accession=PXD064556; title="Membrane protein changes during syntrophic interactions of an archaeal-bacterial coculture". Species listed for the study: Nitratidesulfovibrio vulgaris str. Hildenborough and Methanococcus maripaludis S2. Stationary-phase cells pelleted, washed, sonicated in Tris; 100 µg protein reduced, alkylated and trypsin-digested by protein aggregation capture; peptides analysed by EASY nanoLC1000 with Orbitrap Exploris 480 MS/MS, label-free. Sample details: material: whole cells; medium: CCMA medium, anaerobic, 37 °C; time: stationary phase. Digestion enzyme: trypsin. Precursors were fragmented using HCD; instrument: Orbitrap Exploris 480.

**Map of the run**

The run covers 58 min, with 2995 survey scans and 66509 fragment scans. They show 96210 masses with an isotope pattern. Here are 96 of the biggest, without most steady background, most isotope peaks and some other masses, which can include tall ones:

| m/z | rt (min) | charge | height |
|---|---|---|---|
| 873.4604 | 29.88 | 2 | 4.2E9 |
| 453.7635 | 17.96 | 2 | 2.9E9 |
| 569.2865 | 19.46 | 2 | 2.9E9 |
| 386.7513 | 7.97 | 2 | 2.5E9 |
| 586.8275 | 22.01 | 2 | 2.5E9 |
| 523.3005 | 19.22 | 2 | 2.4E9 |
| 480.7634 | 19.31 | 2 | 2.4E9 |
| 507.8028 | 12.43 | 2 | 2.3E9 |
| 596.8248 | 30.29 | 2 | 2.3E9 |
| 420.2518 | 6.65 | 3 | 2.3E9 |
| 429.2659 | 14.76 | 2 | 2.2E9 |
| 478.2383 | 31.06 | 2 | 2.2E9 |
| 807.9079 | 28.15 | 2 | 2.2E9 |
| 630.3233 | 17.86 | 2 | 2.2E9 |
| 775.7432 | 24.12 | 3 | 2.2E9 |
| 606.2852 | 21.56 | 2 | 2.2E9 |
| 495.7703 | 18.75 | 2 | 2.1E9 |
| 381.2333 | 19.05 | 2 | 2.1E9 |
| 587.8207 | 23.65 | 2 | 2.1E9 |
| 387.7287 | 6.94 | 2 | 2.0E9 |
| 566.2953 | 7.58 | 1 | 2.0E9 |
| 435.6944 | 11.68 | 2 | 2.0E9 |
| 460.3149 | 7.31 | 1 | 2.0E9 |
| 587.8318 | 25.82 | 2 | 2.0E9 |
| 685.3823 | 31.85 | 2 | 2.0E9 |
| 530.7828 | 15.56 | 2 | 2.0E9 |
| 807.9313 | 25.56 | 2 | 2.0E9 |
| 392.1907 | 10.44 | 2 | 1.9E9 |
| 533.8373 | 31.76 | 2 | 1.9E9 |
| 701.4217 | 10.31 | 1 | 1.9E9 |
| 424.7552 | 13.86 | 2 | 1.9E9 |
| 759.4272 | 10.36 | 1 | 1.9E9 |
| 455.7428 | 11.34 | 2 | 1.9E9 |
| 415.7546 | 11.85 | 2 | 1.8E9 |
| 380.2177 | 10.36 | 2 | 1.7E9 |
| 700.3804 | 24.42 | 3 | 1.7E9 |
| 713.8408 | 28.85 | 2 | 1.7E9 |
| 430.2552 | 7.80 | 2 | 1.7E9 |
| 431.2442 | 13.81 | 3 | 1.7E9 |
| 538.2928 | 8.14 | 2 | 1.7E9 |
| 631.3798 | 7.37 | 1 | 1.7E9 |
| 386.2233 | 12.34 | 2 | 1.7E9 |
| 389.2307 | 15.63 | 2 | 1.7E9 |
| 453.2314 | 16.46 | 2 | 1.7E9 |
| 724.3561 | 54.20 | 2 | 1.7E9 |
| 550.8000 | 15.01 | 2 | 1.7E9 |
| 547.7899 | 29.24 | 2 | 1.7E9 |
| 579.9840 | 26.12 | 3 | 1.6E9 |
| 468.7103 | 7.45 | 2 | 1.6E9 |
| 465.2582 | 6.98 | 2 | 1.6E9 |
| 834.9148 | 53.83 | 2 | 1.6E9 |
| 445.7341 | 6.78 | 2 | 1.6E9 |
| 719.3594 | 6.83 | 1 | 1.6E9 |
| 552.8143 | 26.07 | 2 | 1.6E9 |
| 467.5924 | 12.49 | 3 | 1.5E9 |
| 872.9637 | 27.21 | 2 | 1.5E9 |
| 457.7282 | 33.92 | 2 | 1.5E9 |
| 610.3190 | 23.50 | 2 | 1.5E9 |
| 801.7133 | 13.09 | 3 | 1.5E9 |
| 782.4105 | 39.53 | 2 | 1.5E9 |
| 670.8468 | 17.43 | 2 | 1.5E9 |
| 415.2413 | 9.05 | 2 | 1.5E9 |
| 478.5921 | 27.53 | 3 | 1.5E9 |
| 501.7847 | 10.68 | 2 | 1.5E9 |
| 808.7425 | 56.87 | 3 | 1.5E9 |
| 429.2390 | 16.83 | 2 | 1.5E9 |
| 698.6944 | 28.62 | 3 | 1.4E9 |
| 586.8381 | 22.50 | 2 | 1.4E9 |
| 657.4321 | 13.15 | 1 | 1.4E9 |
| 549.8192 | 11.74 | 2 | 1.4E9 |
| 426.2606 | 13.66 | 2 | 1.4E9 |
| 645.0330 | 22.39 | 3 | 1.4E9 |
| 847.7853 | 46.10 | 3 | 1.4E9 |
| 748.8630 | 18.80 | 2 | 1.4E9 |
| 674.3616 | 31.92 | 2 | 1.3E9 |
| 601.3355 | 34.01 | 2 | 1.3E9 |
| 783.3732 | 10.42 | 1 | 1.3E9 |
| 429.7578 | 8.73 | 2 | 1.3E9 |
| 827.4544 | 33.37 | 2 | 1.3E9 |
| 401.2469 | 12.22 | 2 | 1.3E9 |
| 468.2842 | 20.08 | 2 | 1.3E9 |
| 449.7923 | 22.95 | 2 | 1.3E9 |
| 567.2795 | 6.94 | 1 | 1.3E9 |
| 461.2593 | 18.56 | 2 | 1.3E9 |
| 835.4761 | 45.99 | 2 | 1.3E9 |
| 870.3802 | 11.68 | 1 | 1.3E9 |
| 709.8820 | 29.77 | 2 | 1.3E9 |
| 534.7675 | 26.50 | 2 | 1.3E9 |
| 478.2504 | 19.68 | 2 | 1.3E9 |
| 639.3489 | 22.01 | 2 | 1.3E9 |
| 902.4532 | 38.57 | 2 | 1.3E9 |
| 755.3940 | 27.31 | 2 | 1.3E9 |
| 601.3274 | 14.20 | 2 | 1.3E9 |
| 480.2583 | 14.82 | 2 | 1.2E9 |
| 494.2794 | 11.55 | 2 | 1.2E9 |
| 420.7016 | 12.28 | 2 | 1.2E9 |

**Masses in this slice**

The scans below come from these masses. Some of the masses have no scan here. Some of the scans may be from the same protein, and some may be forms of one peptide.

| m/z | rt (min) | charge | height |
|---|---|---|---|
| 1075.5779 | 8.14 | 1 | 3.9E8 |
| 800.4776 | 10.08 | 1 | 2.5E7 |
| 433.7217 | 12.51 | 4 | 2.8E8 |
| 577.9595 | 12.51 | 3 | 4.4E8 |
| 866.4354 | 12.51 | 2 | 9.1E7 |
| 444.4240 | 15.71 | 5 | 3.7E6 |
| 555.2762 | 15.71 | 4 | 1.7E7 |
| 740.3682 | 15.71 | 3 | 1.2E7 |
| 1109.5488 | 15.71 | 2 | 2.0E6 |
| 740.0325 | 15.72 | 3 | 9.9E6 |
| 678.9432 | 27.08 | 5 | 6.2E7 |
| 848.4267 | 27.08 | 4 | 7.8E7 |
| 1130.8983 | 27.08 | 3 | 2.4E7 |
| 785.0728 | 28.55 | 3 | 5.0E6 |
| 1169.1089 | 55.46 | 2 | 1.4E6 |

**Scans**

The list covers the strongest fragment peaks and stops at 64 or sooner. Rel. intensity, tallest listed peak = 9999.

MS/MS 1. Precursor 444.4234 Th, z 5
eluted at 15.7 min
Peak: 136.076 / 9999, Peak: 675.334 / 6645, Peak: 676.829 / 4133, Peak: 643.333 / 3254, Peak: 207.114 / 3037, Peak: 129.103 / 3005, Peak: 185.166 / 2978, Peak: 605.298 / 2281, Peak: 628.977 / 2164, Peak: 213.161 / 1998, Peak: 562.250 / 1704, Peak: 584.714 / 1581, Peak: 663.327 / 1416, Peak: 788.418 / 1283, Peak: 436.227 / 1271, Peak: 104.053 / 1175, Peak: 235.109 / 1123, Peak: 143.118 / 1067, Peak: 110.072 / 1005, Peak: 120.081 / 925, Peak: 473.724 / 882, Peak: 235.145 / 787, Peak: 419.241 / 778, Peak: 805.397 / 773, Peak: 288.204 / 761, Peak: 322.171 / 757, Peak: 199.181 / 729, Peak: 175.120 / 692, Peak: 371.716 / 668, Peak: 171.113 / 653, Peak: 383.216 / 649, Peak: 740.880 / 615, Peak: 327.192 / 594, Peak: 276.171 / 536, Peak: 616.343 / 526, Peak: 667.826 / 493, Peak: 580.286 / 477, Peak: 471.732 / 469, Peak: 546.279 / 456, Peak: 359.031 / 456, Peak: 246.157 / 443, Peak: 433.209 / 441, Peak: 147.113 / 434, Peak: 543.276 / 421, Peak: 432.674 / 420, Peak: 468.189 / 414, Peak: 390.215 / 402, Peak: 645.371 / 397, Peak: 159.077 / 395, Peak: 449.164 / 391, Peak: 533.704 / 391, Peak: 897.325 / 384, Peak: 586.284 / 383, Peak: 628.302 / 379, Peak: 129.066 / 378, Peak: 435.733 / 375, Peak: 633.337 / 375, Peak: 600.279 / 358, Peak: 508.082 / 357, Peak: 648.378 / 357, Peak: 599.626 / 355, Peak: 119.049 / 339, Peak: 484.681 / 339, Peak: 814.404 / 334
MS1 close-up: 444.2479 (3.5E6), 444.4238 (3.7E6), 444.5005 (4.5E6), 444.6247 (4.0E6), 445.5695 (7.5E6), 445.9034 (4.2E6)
Matches: {"AYVAGEFKPNAGAHSGRDWGK": 0.99}
Source protein: Sulfite reductase, dissimilatory-type subunit alpha (dsvA, P45574, Nitratidesulfovibrio vulgaris)
Peak annotations: imm. Y 136.08, y13++ 676.83, y5-H2O 643.33, a2 207.11, y1-H2O 129.10, y17+++ 605.30, y18+++ 628.98, b2 235.11, int VA-CO 143.12, imm. H 110.07, imm. F 120.08, y7 805.40, y5-H2O++ 322.17, int VA 171.11, y14++ 740.88, int FK 276.17, y13-H2O++ 667.83, y8++ 471.73, y1 147.11, y15+++ 543.28, y3 390.22, y16+++ 586.28, y12++ 628.30, int AG 129.07, y15++ 814.40
Apparently also in the isolation window: VLLEEER/2 at m/z 444.25, with y1 175.12, b2 213.16, y3 433.21, y4 562.25, y5 675.33, y6 788.42

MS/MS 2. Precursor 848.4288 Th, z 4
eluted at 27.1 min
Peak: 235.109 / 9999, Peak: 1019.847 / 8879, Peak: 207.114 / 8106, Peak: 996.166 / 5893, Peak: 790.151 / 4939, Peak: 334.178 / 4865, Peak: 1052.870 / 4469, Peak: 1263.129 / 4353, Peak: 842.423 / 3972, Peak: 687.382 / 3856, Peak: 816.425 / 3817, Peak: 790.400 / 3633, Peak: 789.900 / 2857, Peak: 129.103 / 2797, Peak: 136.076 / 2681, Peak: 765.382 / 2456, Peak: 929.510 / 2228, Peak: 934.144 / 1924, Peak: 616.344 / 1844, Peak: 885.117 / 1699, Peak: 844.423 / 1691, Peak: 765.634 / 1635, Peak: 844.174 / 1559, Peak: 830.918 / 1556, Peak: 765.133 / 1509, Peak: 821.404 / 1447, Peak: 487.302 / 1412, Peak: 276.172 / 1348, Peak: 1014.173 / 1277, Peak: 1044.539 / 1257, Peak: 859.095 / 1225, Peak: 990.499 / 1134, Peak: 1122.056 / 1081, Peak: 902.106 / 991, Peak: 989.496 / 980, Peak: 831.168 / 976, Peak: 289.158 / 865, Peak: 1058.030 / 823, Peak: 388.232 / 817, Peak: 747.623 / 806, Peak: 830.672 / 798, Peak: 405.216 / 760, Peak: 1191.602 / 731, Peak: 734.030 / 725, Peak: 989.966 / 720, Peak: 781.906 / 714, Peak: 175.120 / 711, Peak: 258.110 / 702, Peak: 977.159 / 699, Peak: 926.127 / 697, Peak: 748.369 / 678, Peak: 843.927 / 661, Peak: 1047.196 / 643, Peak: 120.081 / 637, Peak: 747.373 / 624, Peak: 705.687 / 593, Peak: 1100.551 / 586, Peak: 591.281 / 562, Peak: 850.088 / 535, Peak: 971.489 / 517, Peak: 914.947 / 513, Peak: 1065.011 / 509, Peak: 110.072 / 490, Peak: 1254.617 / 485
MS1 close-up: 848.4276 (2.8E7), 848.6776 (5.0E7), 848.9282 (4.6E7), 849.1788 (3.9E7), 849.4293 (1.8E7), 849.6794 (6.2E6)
Relative to scan 1, the neutral mass is about 1172.61 Da heavier. Shared peaks include scan 1's b2. Moved by the same mass, divided by the ion's charge: that scan's y8++ to 1058.03 (y18++ here), y13++ to 1263.13 (y23++ here), y15+++ to 934.14 (y25+++ here), y16+++ to 977.16 (y26+++ here), y17+++ to 996.17 (y27+++ here).
Matches: {"AYVAGEFKPNAGAHSGRDWGKFDIEAEVVNR": 0.99}
Source protein: Sulfite reductase, dissimilatory-type subunit alpha (dsvA, P45574, Nitratidesulfovibrio vulgaris)
Peak annotations: b2 235.11, y28+++ 1019.85, a2 207.11, y27+++ 996.17, y29++++ isotope 790.15, b3 334.18, y29+++ 1052.87, y23++ 1263.13, y23+++ 842.42, y6 687.38, y7 816.43, y29++++ 2nd isotope 790.40, y29++++ 789.90, imm. Y 136.08, y28++++ isotope 765.38, y8 929.51, y25+++ 934.14, y5 616.34, y24+++ 885.12, parent-NH3++++ isotope 844.42, y28++++ 2nd isotope 765.63, parent-NH3++++ 844.17, y14-NH3++ 830.92, y28++++ 765.13, b23+++ 821.40, y4 487.30, int FK 276.17, y9 1044.54, b24+++ 859.10, y20++ 1122.06, b25+++ 902.11, y17++ 989.50, y18++ 1058.03, y3 388.23, y30++++ 830.67, b4 405.22, y10 1191.60, b21+++ 734.03, y13++ 781.91, y1 175.12, int AGE 258.11, y26+++ 977.16, y20+++ 748.37, parent-H2O++++ 843.93, imm. F 120.08, y18+++ 705.69, b21++ 1100.55, b6 591.28, b18++ 914.95, imm. H 110.07, y23-NH3++ 1254.62

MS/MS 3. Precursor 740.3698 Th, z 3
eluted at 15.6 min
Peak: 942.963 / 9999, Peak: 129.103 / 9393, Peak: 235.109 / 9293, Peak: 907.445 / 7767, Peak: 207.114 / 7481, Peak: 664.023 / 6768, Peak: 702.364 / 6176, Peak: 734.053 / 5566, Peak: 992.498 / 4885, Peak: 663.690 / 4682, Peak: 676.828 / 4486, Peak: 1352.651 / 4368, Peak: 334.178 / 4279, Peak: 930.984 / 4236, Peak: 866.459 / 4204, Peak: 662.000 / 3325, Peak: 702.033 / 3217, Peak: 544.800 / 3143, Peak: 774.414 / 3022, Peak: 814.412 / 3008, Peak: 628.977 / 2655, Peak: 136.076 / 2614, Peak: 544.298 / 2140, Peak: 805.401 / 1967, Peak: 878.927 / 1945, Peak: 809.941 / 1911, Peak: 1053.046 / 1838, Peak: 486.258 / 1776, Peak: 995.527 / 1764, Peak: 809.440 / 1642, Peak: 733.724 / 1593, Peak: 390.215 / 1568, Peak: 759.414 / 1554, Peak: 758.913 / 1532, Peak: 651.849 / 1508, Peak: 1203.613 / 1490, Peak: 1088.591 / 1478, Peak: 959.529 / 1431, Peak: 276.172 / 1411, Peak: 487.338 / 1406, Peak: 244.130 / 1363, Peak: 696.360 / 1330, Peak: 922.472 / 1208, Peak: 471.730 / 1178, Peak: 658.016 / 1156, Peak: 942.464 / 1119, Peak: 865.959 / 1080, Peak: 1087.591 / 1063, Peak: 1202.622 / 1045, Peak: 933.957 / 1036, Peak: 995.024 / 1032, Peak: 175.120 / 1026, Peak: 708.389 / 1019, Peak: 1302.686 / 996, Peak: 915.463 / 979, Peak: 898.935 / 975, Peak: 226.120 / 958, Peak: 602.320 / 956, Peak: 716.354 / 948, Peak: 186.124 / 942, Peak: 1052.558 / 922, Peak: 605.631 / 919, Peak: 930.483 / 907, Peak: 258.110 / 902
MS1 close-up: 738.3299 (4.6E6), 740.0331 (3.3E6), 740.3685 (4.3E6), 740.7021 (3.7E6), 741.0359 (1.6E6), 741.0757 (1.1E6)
Matches: {"AYVAGEFKPNAGAHSGRDWGK with an M+1 precursor": 0.90}
Source protein: Sulfite reductase, dissimilatory-type subunit alpha (dsvA, P45574, Nitratidesulfovibrio vulgaris)
Peak annotations: y18++ 942.96, y1-H2O 129.10, b2 235.11, y17++ 907.45, a2 207.11, y19++ 992.50, y13++ 676.83, y13 1352.65, b3 334.18, y19+++ 662.00, y15++ 814.41, y18+++ 628.98, imm. Y 136.08, y7 805.40, y16++ 878.93, y3 390.22, int FK 276.17, y8++ 471.73, y8 942.46, y18-H2O++ 933.96, y17-NH3++ 898.94, y20+++ 716.35, y2-H2O 186.12, int AGE 258.11

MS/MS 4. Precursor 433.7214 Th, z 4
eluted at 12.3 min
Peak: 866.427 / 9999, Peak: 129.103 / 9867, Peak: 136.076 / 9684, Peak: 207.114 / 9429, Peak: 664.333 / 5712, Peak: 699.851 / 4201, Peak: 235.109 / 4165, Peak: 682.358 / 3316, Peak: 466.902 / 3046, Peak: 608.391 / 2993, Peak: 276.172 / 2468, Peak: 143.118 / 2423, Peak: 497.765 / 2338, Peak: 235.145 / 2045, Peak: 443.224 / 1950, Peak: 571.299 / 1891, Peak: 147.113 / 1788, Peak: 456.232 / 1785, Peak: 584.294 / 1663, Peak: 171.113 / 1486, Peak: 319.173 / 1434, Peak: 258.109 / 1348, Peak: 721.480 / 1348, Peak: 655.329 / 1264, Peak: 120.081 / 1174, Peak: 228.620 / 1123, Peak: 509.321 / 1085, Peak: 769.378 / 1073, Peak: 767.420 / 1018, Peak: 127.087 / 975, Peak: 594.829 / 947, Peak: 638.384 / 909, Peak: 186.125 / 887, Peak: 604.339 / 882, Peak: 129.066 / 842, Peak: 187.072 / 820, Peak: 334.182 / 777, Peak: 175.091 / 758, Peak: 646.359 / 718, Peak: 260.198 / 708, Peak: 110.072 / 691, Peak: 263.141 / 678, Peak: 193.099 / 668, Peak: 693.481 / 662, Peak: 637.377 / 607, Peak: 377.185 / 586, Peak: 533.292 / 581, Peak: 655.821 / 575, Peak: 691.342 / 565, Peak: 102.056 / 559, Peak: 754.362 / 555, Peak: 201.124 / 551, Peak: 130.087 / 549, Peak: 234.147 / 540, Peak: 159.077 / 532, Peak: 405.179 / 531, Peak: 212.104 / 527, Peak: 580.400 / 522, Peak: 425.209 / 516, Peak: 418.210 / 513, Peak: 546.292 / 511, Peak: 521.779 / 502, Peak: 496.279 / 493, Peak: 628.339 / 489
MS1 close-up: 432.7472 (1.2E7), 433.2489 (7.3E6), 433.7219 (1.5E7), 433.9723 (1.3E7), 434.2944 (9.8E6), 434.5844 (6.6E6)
Relative to scan 1, this peptide measures about 486.22 Da lighter. The peaks in common include scan 1's b2. Shifted by that mass, divided by the ion's charge: scan 1's y7 to 319.17 (y3 here), y8++ to 228.62 (y4++ here), y14++ to 497.77 (y10++ here), y15++ to 571.30 (y11++ here), y17+++ to 443.22 (y13+++ here).
Matches: {"AYVAGEFKPNAGAHSGR": 0.99}
Source protein: Sulfite reductase, dissimilatory-type subunit alpha (dsvA, P45574, Nitratidesulfovibrio vulgaris)
Peak annotations: imm. Y 136.08, a2 207.11, y13++ 664.33, y14++ 699.85, b2 235.11, y14+++ 466.90, int FK 276.17, int VA-CO 143.12, y10++ 497.77, int YV-CO 235.15, y13+++ 443.22, y11++ 571.30, y4 456.23, y6 584.29, int VA 171.11, y3 319.17, int AGE 258.11, y7 655.33, imm. F 120.08, y4++ 228.62, y8 769.38, int AG 129.07, int GE 187.07, b3 334.18, imm. H 110.07, int YV 263.14, y13-NH3++ 655.82, y14-NH3++ 691.34, imm. E 102.06, int GE-CO 159.08, int AGEF 405.18, int PN 212.10, b8-NH3++ 425.21

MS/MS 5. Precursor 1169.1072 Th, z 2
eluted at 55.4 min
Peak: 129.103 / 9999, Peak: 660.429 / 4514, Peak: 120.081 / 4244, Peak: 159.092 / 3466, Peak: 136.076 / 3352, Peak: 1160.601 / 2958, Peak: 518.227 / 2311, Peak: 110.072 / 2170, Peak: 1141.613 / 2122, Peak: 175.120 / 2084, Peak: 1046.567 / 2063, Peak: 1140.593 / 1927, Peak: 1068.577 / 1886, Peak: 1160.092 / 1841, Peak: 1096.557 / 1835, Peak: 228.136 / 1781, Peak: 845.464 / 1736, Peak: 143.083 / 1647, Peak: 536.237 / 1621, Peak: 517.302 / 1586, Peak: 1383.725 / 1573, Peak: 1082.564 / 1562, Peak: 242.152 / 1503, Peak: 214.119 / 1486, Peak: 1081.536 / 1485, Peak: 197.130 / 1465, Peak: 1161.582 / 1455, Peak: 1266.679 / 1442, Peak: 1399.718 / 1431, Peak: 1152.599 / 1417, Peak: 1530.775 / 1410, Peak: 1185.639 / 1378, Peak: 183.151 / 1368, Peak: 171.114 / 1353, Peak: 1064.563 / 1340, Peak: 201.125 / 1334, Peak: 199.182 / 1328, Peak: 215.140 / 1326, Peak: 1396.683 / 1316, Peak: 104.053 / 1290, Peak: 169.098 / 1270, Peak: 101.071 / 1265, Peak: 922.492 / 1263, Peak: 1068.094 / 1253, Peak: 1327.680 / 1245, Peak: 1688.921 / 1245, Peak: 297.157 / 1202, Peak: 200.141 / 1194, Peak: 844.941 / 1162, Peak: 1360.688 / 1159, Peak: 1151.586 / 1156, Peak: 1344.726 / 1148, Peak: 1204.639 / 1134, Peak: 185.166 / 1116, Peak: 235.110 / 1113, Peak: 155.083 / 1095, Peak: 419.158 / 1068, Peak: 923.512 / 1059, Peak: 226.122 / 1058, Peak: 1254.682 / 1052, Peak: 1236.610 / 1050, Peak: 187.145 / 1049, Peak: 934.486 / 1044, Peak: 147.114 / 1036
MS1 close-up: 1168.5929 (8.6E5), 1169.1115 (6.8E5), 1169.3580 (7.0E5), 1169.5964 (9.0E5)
Matches: {"SDFSVIGTWKDDIKIDAEAVK": 0.90}
Source protein: Sulfite reductase, dissimilatory-type subunit alpha (dsvA, P45574, Nitratidesulfovibrio vulgaris)
Peak annotations: y1-H2O 129.10, imm. F 120.08, imm. W 159.09, parent-NH3++ 1160.60, b5-H2O 518.23, parent-H2O++ 1160.09, b5 536.24, y5 517.30, y19++ 1068.09, y15 1688.92, y15++ 844.94, y12 1344.73, b4-H2O 419.16, b11 1236.61, y1 147.11

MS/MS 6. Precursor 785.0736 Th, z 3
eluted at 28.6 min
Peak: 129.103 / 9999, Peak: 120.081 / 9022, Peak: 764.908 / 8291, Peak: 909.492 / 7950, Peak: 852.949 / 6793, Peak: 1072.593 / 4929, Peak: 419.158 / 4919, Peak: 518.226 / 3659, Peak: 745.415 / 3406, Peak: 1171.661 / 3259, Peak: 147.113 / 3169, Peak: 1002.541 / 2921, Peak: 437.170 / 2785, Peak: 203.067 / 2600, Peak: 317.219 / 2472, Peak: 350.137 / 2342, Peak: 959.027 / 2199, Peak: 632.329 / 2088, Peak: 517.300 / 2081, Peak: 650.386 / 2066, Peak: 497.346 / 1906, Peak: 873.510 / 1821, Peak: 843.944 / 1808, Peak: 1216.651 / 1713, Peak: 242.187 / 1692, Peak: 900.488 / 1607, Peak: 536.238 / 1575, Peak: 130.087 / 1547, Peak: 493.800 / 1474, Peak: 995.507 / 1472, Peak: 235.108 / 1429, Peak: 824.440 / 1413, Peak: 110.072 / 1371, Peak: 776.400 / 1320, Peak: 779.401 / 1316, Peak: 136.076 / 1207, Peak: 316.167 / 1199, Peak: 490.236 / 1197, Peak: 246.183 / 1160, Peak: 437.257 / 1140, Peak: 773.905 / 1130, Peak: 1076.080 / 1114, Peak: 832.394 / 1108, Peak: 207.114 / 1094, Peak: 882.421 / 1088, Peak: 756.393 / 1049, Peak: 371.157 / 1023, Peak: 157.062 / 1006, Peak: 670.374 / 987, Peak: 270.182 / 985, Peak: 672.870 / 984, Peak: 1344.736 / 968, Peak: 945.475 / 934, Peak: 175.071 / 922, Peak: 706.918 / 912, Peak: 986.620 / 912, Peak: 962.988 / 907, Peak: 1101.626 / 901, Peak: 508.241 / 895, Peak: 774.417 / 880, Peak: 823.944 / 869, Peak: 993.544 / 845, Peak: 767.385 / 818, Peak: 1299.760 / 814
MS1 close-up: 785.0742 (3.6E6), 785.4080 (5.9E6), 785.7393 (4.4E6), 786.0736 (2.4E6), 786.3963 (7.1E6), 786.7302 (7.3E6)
Against scan 5, the neutral mass is about 16.00 Da heavier. Shared peaks include scan 5's b5, y1, y5 and y12. Shifted by that mass, divided by the ion's charge: scan 5's y15++ to 852.95, y19++ to 1076.08.
Matches: {"SDFSVIGTW[Oxidation]KDDIKIDAEAVK": 0.90}
Source protein: Sulfite reductase, dissimilatory-type subunit alpha (dsvA, P45574, Nitratidesulfovibrio vulgaris)
Peak annotations: y1-H2O 129.10, imm. F 120.08, y13-H2O++ 764.91, y16++ 909.49, y15++ 852.95, b4-H2O 419.16, b5-H2O 518.23, y7 745.42, y1 147.11, y18++ 1002.54, b4 437.17, b2 203.07, y3 317.22, b3 350.14, y17++ 959.03, y6 632.33, y5 517.30, y8 873.51, y15-H2O++ 843.94, y11 1216.65, int IK 242.19, y16-H2O++ 900.49, b5 536.24, y1-NH3 130.09, y9++ 493.80, int FS 235.11, y14++ 824.44, parent-NH3+++ 779.40, y2 246.18, y8++ 437.26, y13++ 773.91, y19++ 1076.08, int FS-CO 207.11, int VIG 270.18, y12++ 672.87, y12 1344.74, b17-H2O++ 945.48, a2 175.07, y10 1101.63, a5 508.24, y18-H2O++ 993.54

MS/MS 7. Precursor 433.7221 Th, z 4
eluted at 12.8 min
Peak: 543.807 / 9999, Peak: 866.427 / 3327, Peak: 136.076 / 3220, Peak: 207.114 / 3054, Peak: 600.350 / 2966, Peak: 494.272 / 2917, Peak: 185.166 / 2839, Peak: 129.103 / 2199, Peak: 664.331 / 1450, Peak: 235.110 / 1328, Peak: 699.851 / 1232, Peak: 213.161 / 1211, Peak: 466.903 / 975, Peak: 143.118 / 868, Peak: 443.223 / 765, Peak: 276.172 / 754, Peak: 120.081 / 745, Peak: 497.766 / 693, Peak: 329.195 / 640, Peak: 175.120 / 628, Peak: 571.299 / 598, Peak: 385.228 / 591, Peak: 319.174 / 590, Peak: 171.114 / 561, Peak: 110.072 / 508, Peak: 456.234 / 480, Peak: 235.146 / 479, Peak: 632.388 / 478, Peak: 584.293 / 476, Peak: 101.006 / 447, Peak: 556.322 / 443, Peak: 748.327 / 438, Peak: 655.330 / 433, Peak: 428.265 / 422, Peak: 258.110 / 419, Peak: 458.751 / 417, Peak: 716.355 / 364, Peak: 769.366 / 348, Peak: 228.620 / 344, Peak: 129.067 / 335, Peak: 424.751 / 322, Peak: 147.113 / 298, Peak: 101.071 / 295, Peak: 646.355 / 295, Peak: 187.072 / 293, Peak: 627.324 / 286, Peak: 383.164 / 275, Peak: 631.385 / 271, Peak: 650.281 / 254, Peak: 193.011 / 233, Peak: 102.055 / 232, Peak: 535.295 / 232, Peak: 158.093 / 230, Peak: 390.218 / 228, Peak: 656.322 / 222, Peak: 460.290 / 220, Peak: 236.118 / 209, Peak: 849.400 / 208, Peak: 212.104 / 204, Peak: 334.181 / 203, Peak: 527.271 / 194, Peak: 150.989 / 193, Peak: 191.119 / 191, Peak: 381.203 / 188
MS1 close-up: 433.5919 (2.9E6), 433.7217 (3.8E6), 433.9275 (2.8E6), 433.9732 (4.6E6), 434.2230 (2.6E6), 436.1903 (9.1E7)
The same precursor as scan 4. Recurring here: scan 4's y7, y8, y10++, y11++, y13++, y13+++, y14++ and y14+++.
Matches: {"AYVAGEFKPNAGAHSGR": 0.99}
Source protein: Sulfite reductase, dissimilatory-type subunit alpha (dsvA, P45574, Nitratidesulfovibrio vulgaris)
Peak annotations: imm. Y 136.08, a2 207.11, y13++ 664.33, b2 235.11, y14++ 699.85, y14+++ 466.90, y13+++ 443.22, imm. F 120.08, y10++ 497.77, y1 175.12, y11++ 571.30, y3 319.17, imm. H 110.07, y4 456.23, y6 584.29, y7 655.33, int AGE 258.11, y8 769.37, y4++ 228.62, imm. E 102.06, y1-NH3 158.09, b3 334.18, y5 527.27, y11+++ 381.20

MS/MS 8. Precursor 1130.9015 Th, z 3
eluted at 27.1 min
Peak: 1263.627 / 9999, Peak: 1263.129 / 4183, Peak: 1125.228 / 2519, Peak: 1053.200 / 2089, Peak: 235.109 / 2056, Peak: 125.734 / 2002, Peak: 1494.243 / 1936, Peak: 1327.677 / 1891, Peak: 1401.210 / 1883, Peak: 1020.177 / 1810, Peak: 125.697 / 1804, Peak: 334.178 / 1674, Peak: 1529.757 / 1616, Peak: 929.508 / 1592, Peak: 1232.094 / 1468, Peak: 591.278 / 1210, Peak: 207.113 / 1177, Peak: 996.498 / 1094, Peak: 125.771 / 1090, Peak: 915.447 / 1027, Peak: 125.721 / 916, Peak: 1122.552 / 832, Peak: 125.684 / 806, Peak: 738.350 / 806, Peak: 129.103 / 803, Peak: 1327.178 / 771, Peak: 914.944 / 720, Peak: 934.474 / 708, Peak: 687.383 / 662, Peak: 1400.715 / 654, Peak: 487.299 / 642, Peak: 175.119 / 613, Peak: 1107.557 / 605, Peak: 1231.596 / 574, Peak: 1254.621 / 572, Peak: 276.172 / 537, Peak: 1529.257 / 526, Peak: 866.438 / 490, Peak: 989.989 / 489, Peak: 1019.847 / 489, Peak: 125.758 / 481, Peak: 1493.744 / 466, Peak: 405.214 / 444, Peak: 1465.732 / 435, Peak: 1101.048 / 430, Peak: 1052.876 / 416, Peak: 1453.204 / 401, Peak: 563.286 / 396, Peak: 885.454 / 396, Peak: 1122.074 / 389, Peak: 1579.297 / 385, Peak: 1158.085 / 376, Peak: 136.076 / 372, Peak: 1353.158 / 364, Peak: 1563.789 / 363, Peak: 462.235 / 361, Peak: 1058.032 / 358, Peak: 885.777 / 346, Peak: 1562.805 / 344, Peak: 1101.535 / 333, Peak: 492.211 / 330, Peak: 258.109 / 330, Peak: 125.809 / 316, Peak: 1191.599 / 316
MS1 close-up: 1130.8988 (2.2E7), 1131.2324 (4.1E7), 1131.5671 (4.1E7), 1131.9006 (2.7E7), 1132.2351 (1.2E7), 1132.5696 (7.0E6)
Same neutral mass as scan 2, in a different charge state and at about the same time. Shared peaks include scan 2's y1, y4, y6, y8, y10, y18++, y23++ and y28+++.
Matches: {"AYVAGEFKPNAGAHSGRDWGKFDIEAEVVNR": 0.90}
Source protein: Sulfite reductase, dissimilatory-type subunit alpha (dsvA, P45574, Nitratidesulfovibrio vulgaris)
Peak annotations: y23++ isotope 1263.63, y23++ 1263.13, parent-NH3+++ 1125.23, b2 235.11, y24++ isotope 1327.68, y25++ isotope 1401.21, b3 334.18, y28++ isotope 1529.76, y8 929.51, b23++ isotope 1232.09, b6 591.28, a2 207.11, b18++ isotope 915.45, b7 738.35, y24++ 1327.18, b18++ 914.94, y6 687.38, y25++ 1400.72, y4 487.30, y1 175.12, b23++ 1231.60, y23-NH3++ 1254.62, y28++ 1529.26, b8 866.44, y28+++ 1019.85, y27++ 1493.74, b4 405.21, a6 563.29, imm. Y 136.08, b5 462.24, y18++ 1058.03, y13 1562.81, int AGE 258.11, y10 1191.60

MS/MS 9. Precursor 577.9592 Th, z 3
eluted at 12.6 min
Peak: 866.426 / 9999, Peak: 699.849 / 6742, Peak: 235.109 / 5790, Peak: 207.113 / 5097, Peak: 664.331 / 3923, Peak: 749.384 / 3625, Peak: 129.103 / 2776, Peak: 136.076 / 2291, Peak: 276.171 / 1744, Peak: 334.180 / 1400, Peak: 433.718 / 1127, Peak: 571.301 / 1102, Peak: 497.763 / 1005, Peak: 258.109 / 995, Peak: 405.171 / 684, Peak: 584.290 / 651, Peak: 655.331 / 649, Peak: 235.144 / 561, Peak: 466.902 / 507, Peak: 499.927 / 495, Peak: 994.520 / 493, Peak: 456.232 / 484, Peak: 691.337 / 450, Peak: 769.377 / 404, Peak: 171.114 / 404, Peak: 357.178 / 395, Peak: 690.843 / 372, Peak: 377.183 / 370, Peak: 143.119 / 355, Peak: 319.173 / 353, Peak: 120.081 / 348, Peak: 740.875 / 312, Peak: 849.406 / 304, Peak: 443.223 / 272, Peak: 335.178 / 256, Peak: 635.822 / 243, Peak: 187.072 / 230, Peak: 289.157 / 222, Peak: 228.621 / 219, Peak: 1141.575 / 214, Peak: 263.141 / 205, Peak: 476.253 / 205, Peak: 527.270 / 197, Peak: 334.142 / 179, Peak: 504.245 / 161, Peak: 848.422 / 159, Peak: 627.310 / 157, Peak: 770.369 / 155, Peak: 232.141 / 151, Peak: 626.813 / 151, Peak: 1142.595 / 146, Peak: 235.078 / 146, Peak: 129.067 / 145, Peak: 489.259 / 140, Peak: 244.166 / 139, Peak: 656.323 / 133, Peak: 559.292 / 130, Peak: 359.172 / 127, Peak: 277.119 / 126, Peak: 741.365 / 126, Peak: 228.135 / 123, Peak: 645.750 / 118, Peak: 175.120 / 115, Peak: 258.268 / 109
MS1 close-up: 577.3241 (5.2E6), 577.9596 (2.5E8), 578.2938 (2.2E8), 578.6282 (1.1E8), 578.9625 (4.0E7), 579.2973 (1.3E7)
Same neutral mass as scan 4, in a different charge state and at about the same time. Shared peaks include scan 4's y6, y7, y8, y10++, y11++, y13++, y14++ and y14+++.
Matches: {"AYVAGEFKPNAGAHSGR": 0.99}
Source protein: Sulfite reductase, dissimilatory-type subunit alpha (dsvA, P45574, Nitratidesulfovibrio vulgaris)
Peak annotations: y14++ 699.85, b2 235.11, a2 207.11, y13++ 664.33, y15++ 749.38, imm. Y 136.08, int FK 276.17, b3 334.18, b8++ 433.72, y11++ 571.30, y10++ 497.76, int AGE 258.11, y6 584.29, y7 655.33, int YV-CO 235.14, y14+++ 466.90, y15+++ 499.93, y10 994.52, y4 456.23, y14-NH3++ 691.34, y8 769.38, int VA 171.11, int VAGE 357.18, y14-H2O++ 690.84, int VA-CO 143.12, y3 319.17, imm. F 120.08, y15-NH3++ 740.88, b8-NH3 849.41, y12++ 635.82, int GE 187.07, y4++ 228.62, y11 1141.58, int YV 263.14, y5 527.27, int GEF 334.14, b8-H2O 848.42, y12-NH3++ 627.31, b16-H2O++ 770.37, y2 232.14, y12-H2O++ 626.81, int AG 129.07, y10-NH3++ 489.26, int EF 277.12, int VAG 228.14, y1 175.12

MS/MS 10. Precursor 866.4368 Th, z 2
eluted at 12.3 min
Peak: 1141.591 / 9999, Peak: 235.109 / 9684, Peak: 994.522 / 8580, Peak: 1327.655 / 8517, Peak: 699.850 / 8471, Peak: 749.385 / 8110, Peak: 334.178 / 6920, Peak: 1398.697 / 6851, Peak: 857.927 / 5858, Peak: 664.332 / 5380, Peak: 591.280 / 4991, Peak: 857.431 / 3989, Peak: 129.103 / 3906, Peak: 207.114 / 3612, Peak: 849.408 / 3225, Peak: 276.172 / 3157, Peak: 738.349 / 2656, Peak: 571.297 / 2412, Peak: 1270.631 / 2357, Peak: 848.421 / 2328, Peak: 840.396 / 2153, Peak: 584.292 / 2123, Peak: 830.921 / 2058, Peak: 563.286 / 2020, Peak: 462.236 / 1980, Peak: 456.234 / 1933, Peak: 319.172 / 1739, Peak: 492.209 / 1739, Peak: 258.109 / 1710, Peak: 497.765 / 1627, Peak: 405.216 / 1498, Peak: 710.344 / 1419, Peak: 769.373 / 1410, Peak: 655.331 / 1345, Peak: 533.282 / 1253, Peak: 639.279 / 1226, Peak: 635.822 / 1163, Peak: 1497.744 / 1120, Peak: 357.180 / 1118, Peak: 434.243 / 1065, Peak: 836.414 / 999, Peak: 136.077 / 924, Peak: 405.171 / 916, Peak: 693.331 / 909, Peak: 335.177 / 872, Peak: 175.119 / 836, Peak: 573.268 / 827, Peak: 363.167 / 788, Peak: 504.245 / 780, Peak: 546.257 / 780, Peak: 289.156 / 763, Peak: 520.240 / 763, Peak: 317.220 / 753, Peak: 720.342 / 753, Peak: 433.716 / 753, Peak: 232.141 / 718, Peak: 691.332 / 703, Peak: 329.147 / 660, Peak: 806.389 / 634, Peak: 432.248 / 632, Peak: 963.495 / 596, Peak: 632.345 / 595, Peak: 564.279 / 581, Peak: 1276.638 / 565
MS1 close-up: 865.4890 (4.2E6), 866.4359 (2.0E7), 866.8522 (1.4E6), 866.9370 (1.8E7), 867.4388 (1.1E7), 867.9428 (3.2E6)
Same neutral mass as scan 7, in a different charge state. The peaks in common include scan 7's y4, y6, y7, y8, y10++, y11++, y13++ and y14++.
Matches: {"AYVAGEFKPNAGAHSGR": 0.99}
Source protein: Sulfite reductase, dissimilatory-type subunit alpha (dsvA, P45574, Nitratidesulfovibrio vulgaris)
Peak annotations: y11 1141.59, b2 235.11, y10 994.52, y13 1327.66, y14++ 699.85, y15++ 749.39, b3 334.18, y14 1398.70, parent-NH3++ 857.93, y13++ 664.33, b6 591.28, parent-H2O++ 857.43, a2 207.11, int FK 276.17, b7 738.35, y11++ 571.30, y12 1270.63, y6 584.29, y16++ 830.92, a6 563.29, b5 462.24, y4 456.23, y3 319.17, int AGE 258.11, y10++ 497.77, b4 405.22, y8 769.37, y7 655.33, y12++ 635.82, int VAGE 357.18, a5 434.24, imm. Y 136.08, y1 175.12, b6-H2O 573.27, b7-H2O 720.34, y2 232.14, y14-NH3++ 691.33, b9 963.50, b13 1276.64

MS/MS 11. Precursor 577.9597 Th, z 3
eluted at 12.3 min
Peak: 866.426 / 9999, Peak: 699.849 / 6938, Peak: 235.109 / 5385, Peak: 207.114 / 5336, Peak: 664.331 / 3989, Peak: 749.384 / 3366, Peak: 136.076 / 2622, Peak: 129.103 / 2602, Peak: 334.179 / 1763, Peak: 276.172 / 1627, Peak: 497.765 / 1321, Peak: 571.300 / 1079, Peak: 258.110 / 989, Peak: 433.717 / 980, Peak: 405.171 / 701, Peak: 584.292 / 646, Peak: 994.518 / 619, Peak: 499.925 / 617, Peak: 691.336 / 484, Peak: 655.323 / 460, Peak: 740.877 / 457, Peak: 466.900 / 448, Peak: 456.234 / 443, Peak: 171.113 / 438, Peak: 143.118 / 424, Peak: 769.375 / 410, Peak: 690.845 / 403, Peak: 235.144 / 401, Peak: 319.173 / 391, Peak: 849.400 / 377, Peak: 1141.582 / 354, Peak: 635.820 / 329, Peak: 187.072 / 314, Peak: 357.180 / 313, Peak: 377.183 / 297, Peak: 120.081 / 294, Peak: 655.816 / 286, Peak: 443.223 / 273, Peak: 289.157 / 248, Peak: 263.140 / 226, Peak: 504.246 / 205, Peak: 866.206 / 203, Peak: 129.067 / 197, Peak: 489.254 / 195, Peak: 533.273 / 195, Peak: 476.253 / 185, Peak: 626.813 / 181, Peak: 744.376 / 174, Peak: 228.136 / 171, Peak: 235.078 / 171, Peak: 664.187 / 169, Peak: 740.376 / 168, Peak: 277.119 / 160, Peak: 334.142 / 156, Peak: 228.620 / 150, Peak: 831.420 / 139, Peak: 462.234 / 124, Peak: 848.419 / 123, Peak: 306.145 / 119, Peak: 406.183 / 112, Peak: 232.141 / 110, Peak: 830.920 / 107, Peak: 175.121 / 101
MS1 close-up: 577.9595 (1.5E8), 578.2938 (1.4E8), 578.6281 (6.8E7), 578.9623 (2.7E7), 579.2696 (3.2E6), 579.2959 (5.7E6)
The same neutral mass as scan 4, at another charge and at about the same time. Shared peaks include scan 4's y6, y7, y8, y10++, y11++, y13++, y14++ and y14+++.
Matches: {"AYVAGEFKPNAGAHSGR": 0.99}
Source protein: Sulfite reductase, dissimilatory-type subunit alpha (dsvA, P45574, Nitratidesulfovibrio vulgaris)
Peak annotations: y14++ 699.85, b2 235.11, a2 207.11, y13++ 664.33, y15++ 749.38, imm. Y 136.08, b3 334.18, int FK 276.17, y10++ 497.77, y11++ 571.30, int AGE 258.11, y6 584.29, y10 994.52, y15+++ 499.93, y14-NH3++ 691.34, y7 655.32, y15-NH3++ 740.88, y14+++ 466.90, y4 456.23, int VA 171.11, int VA-CO 143.12, y8 769.38, y14-H2O++ 690.85, int YV-CO 235.14, y3 319.17, y11 1141.58, y12++ 635.82, int GE 187.07, int VAGE 357.18, imm. F 120.08, y13-NH3++ 655.82, int YV 263.14, int AG 129.07, y10-NH3++ 489.25, y12-H2O++ 626.81, int VAG 228.14, y15-H2O++ 740.38, int EF 277.12, int GEF 334.14, y4++ 228.62, y16++ isotope 831.42, b5 462.23, y2 232.14, y16++ 830.92, y1 175.12

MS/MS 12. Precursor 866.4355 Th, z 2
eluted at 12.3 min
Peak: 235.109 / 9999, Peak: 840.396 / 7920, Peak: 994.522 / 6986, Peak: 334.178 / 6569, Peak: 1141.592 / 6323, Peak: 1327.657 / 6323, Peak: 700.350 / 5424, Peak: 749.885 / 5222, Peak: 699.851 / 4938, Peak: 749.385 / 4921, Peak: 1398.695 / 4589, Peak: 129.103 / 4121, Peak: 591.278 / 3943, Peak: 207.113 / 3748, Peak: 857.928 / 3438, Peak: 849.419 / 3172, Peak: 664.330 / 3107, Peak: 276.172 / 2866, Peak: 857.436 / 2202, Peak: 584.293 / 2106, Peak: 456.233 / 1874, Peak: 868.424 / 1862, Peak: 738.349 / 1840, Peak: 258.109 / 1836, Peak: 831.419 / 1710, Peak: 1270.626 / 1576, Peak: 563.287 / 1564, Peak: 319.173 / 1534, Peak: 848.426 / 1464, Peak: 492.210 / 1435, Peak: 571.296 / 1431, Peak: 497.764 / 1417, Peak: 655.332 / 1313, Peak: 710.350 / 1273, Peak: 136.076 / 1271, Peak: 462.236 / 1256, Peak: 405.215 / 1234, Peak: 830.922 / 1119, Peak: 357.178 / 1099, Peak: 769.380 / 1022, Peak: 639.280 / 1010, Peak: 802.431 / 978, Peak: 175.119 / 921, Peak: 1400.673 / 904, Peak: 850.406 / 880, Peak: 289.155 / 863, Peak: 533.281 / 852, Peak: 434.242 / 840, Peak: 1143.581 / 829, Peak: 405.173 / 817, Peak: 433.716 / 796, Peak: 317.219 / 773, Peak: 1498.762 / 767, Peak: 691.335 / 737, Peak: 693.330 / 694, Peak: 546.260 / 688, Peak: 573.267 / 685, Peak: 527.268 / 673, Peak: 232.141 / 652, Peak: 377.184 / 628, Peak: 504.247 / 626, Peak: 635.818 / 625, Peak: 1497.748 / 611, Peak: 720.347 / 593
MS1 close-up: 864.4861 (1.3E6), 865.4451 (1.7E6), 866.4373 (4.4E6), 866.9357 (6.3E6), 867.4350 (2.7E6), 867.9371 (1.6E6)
Same neutral mass as scan 4, at another charge and at about the same time. Shared peaks include that scan's y4, y6, y7, y8, y10++, y11++, y13++ and y14++.
Matches: {"AYVAGEFKPNAGAHSGR": 0.99}
Source protein: Sulfite reductase, dissimilatory-type subunit alpha (dsvA, P45574, Nitratidesulfovibrio vulgaris)
Peak annotations: b2 235.11, y10 994.52, b3 334.18, y11 1141.59, y13 1327.66, y14++ isotope 700.35, y15++ isotope 749.89, y14++ 699.85, y15++ 749.39, y14 1398.70, b6 591.28, a2 207.11, parent-NH3++ 857.93, b8-NH3 849.42, y13++ 664.33, int FK 276.17, parent-H2O++ 857.44, y6 584.29, y4 456.23, b7 738.35, int AGE 258.11, y16++ isotope 831.42, y12 1270.63, a6 563.29, y3 319.17, b8-H2O 848.43, y11++ 571.30, y10++ 497.76, y7 655.33, a7 710.35, imm. Y 136.08, b5 462.24, b4 405.22, y16++ 830.92, int VAGE 357.18, y8 769.38, y1 175.12, a5 434.24, y15 isotope 1498.76, y14-NH3++ 691.34, b6-H2O 573.27, y5 527.27, y2 232.14, y12++ 635.82, y15 1497.75, b7-H2O 720.35

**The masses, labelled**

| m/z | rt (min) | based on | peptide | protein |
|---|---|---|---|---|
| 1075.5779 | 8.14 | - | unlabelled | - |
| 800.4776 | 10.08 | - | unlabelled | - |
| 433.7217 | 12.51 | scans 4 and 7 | AYVAGEFKPNAGAHSGR | dsvA |
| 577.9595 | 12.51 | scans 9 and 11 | AYVAGEFKPNAGAHSGR | dsvA |
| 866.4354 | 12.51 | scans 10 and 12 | AYVAGEFKPNAGAHSGR | dsvA |
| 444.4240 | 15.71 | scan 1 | AYVAGEFKPNAGAHSGRDWGK | dsvA |
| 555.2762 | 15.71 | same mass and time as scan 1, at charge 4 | AYVAGEFKPNAGAHSGRDWGK | dsvA |
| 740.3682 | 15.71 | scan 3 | AYVAGEFKPNAGAHSGRDWGK with an M+1 precursor | dsvA |
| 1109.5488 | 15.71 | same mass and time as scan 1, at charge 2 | AYVAGEFKPNAGAHSGRDWGK | dsvA |
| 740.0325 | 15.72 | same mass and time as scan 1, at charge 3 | AYVAGEFKPNAGAHSGRDWGK | dsvA |
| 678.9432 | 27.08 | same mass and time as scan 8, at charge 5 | AYVAGEFKPNAGAHSGRDWGKFDIEAEVVNR | dsvA |
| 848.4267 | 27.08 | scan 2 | AYVAGEFKPNAGAHSGRDWGKFDIEAEVVNR | dsvA |
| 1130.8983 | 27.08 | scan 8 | AYVAGEFKPNAGAHSGRDWGKFDIEAEVVNR | dsvA |
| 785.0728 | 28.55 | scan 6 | SDFSVIGTW[Oxidation]KDDIKIDAEAVK | dsvA |
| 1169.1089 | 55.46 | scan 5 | SDFSVIGTWKDDIKIDAEAVK | dsvA |

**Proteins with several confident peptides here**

- Scans 1, 2, 3, 4, 5, 6, 7, 8, 9, 10, 11 and 12: 4 peptides of Sulfite reductase, dissimilatory-type subunit alpha (dsvA, P45574, Nitratidesulfovibrio vulgaris). These scans cover residues 232-283 of its 437 residues.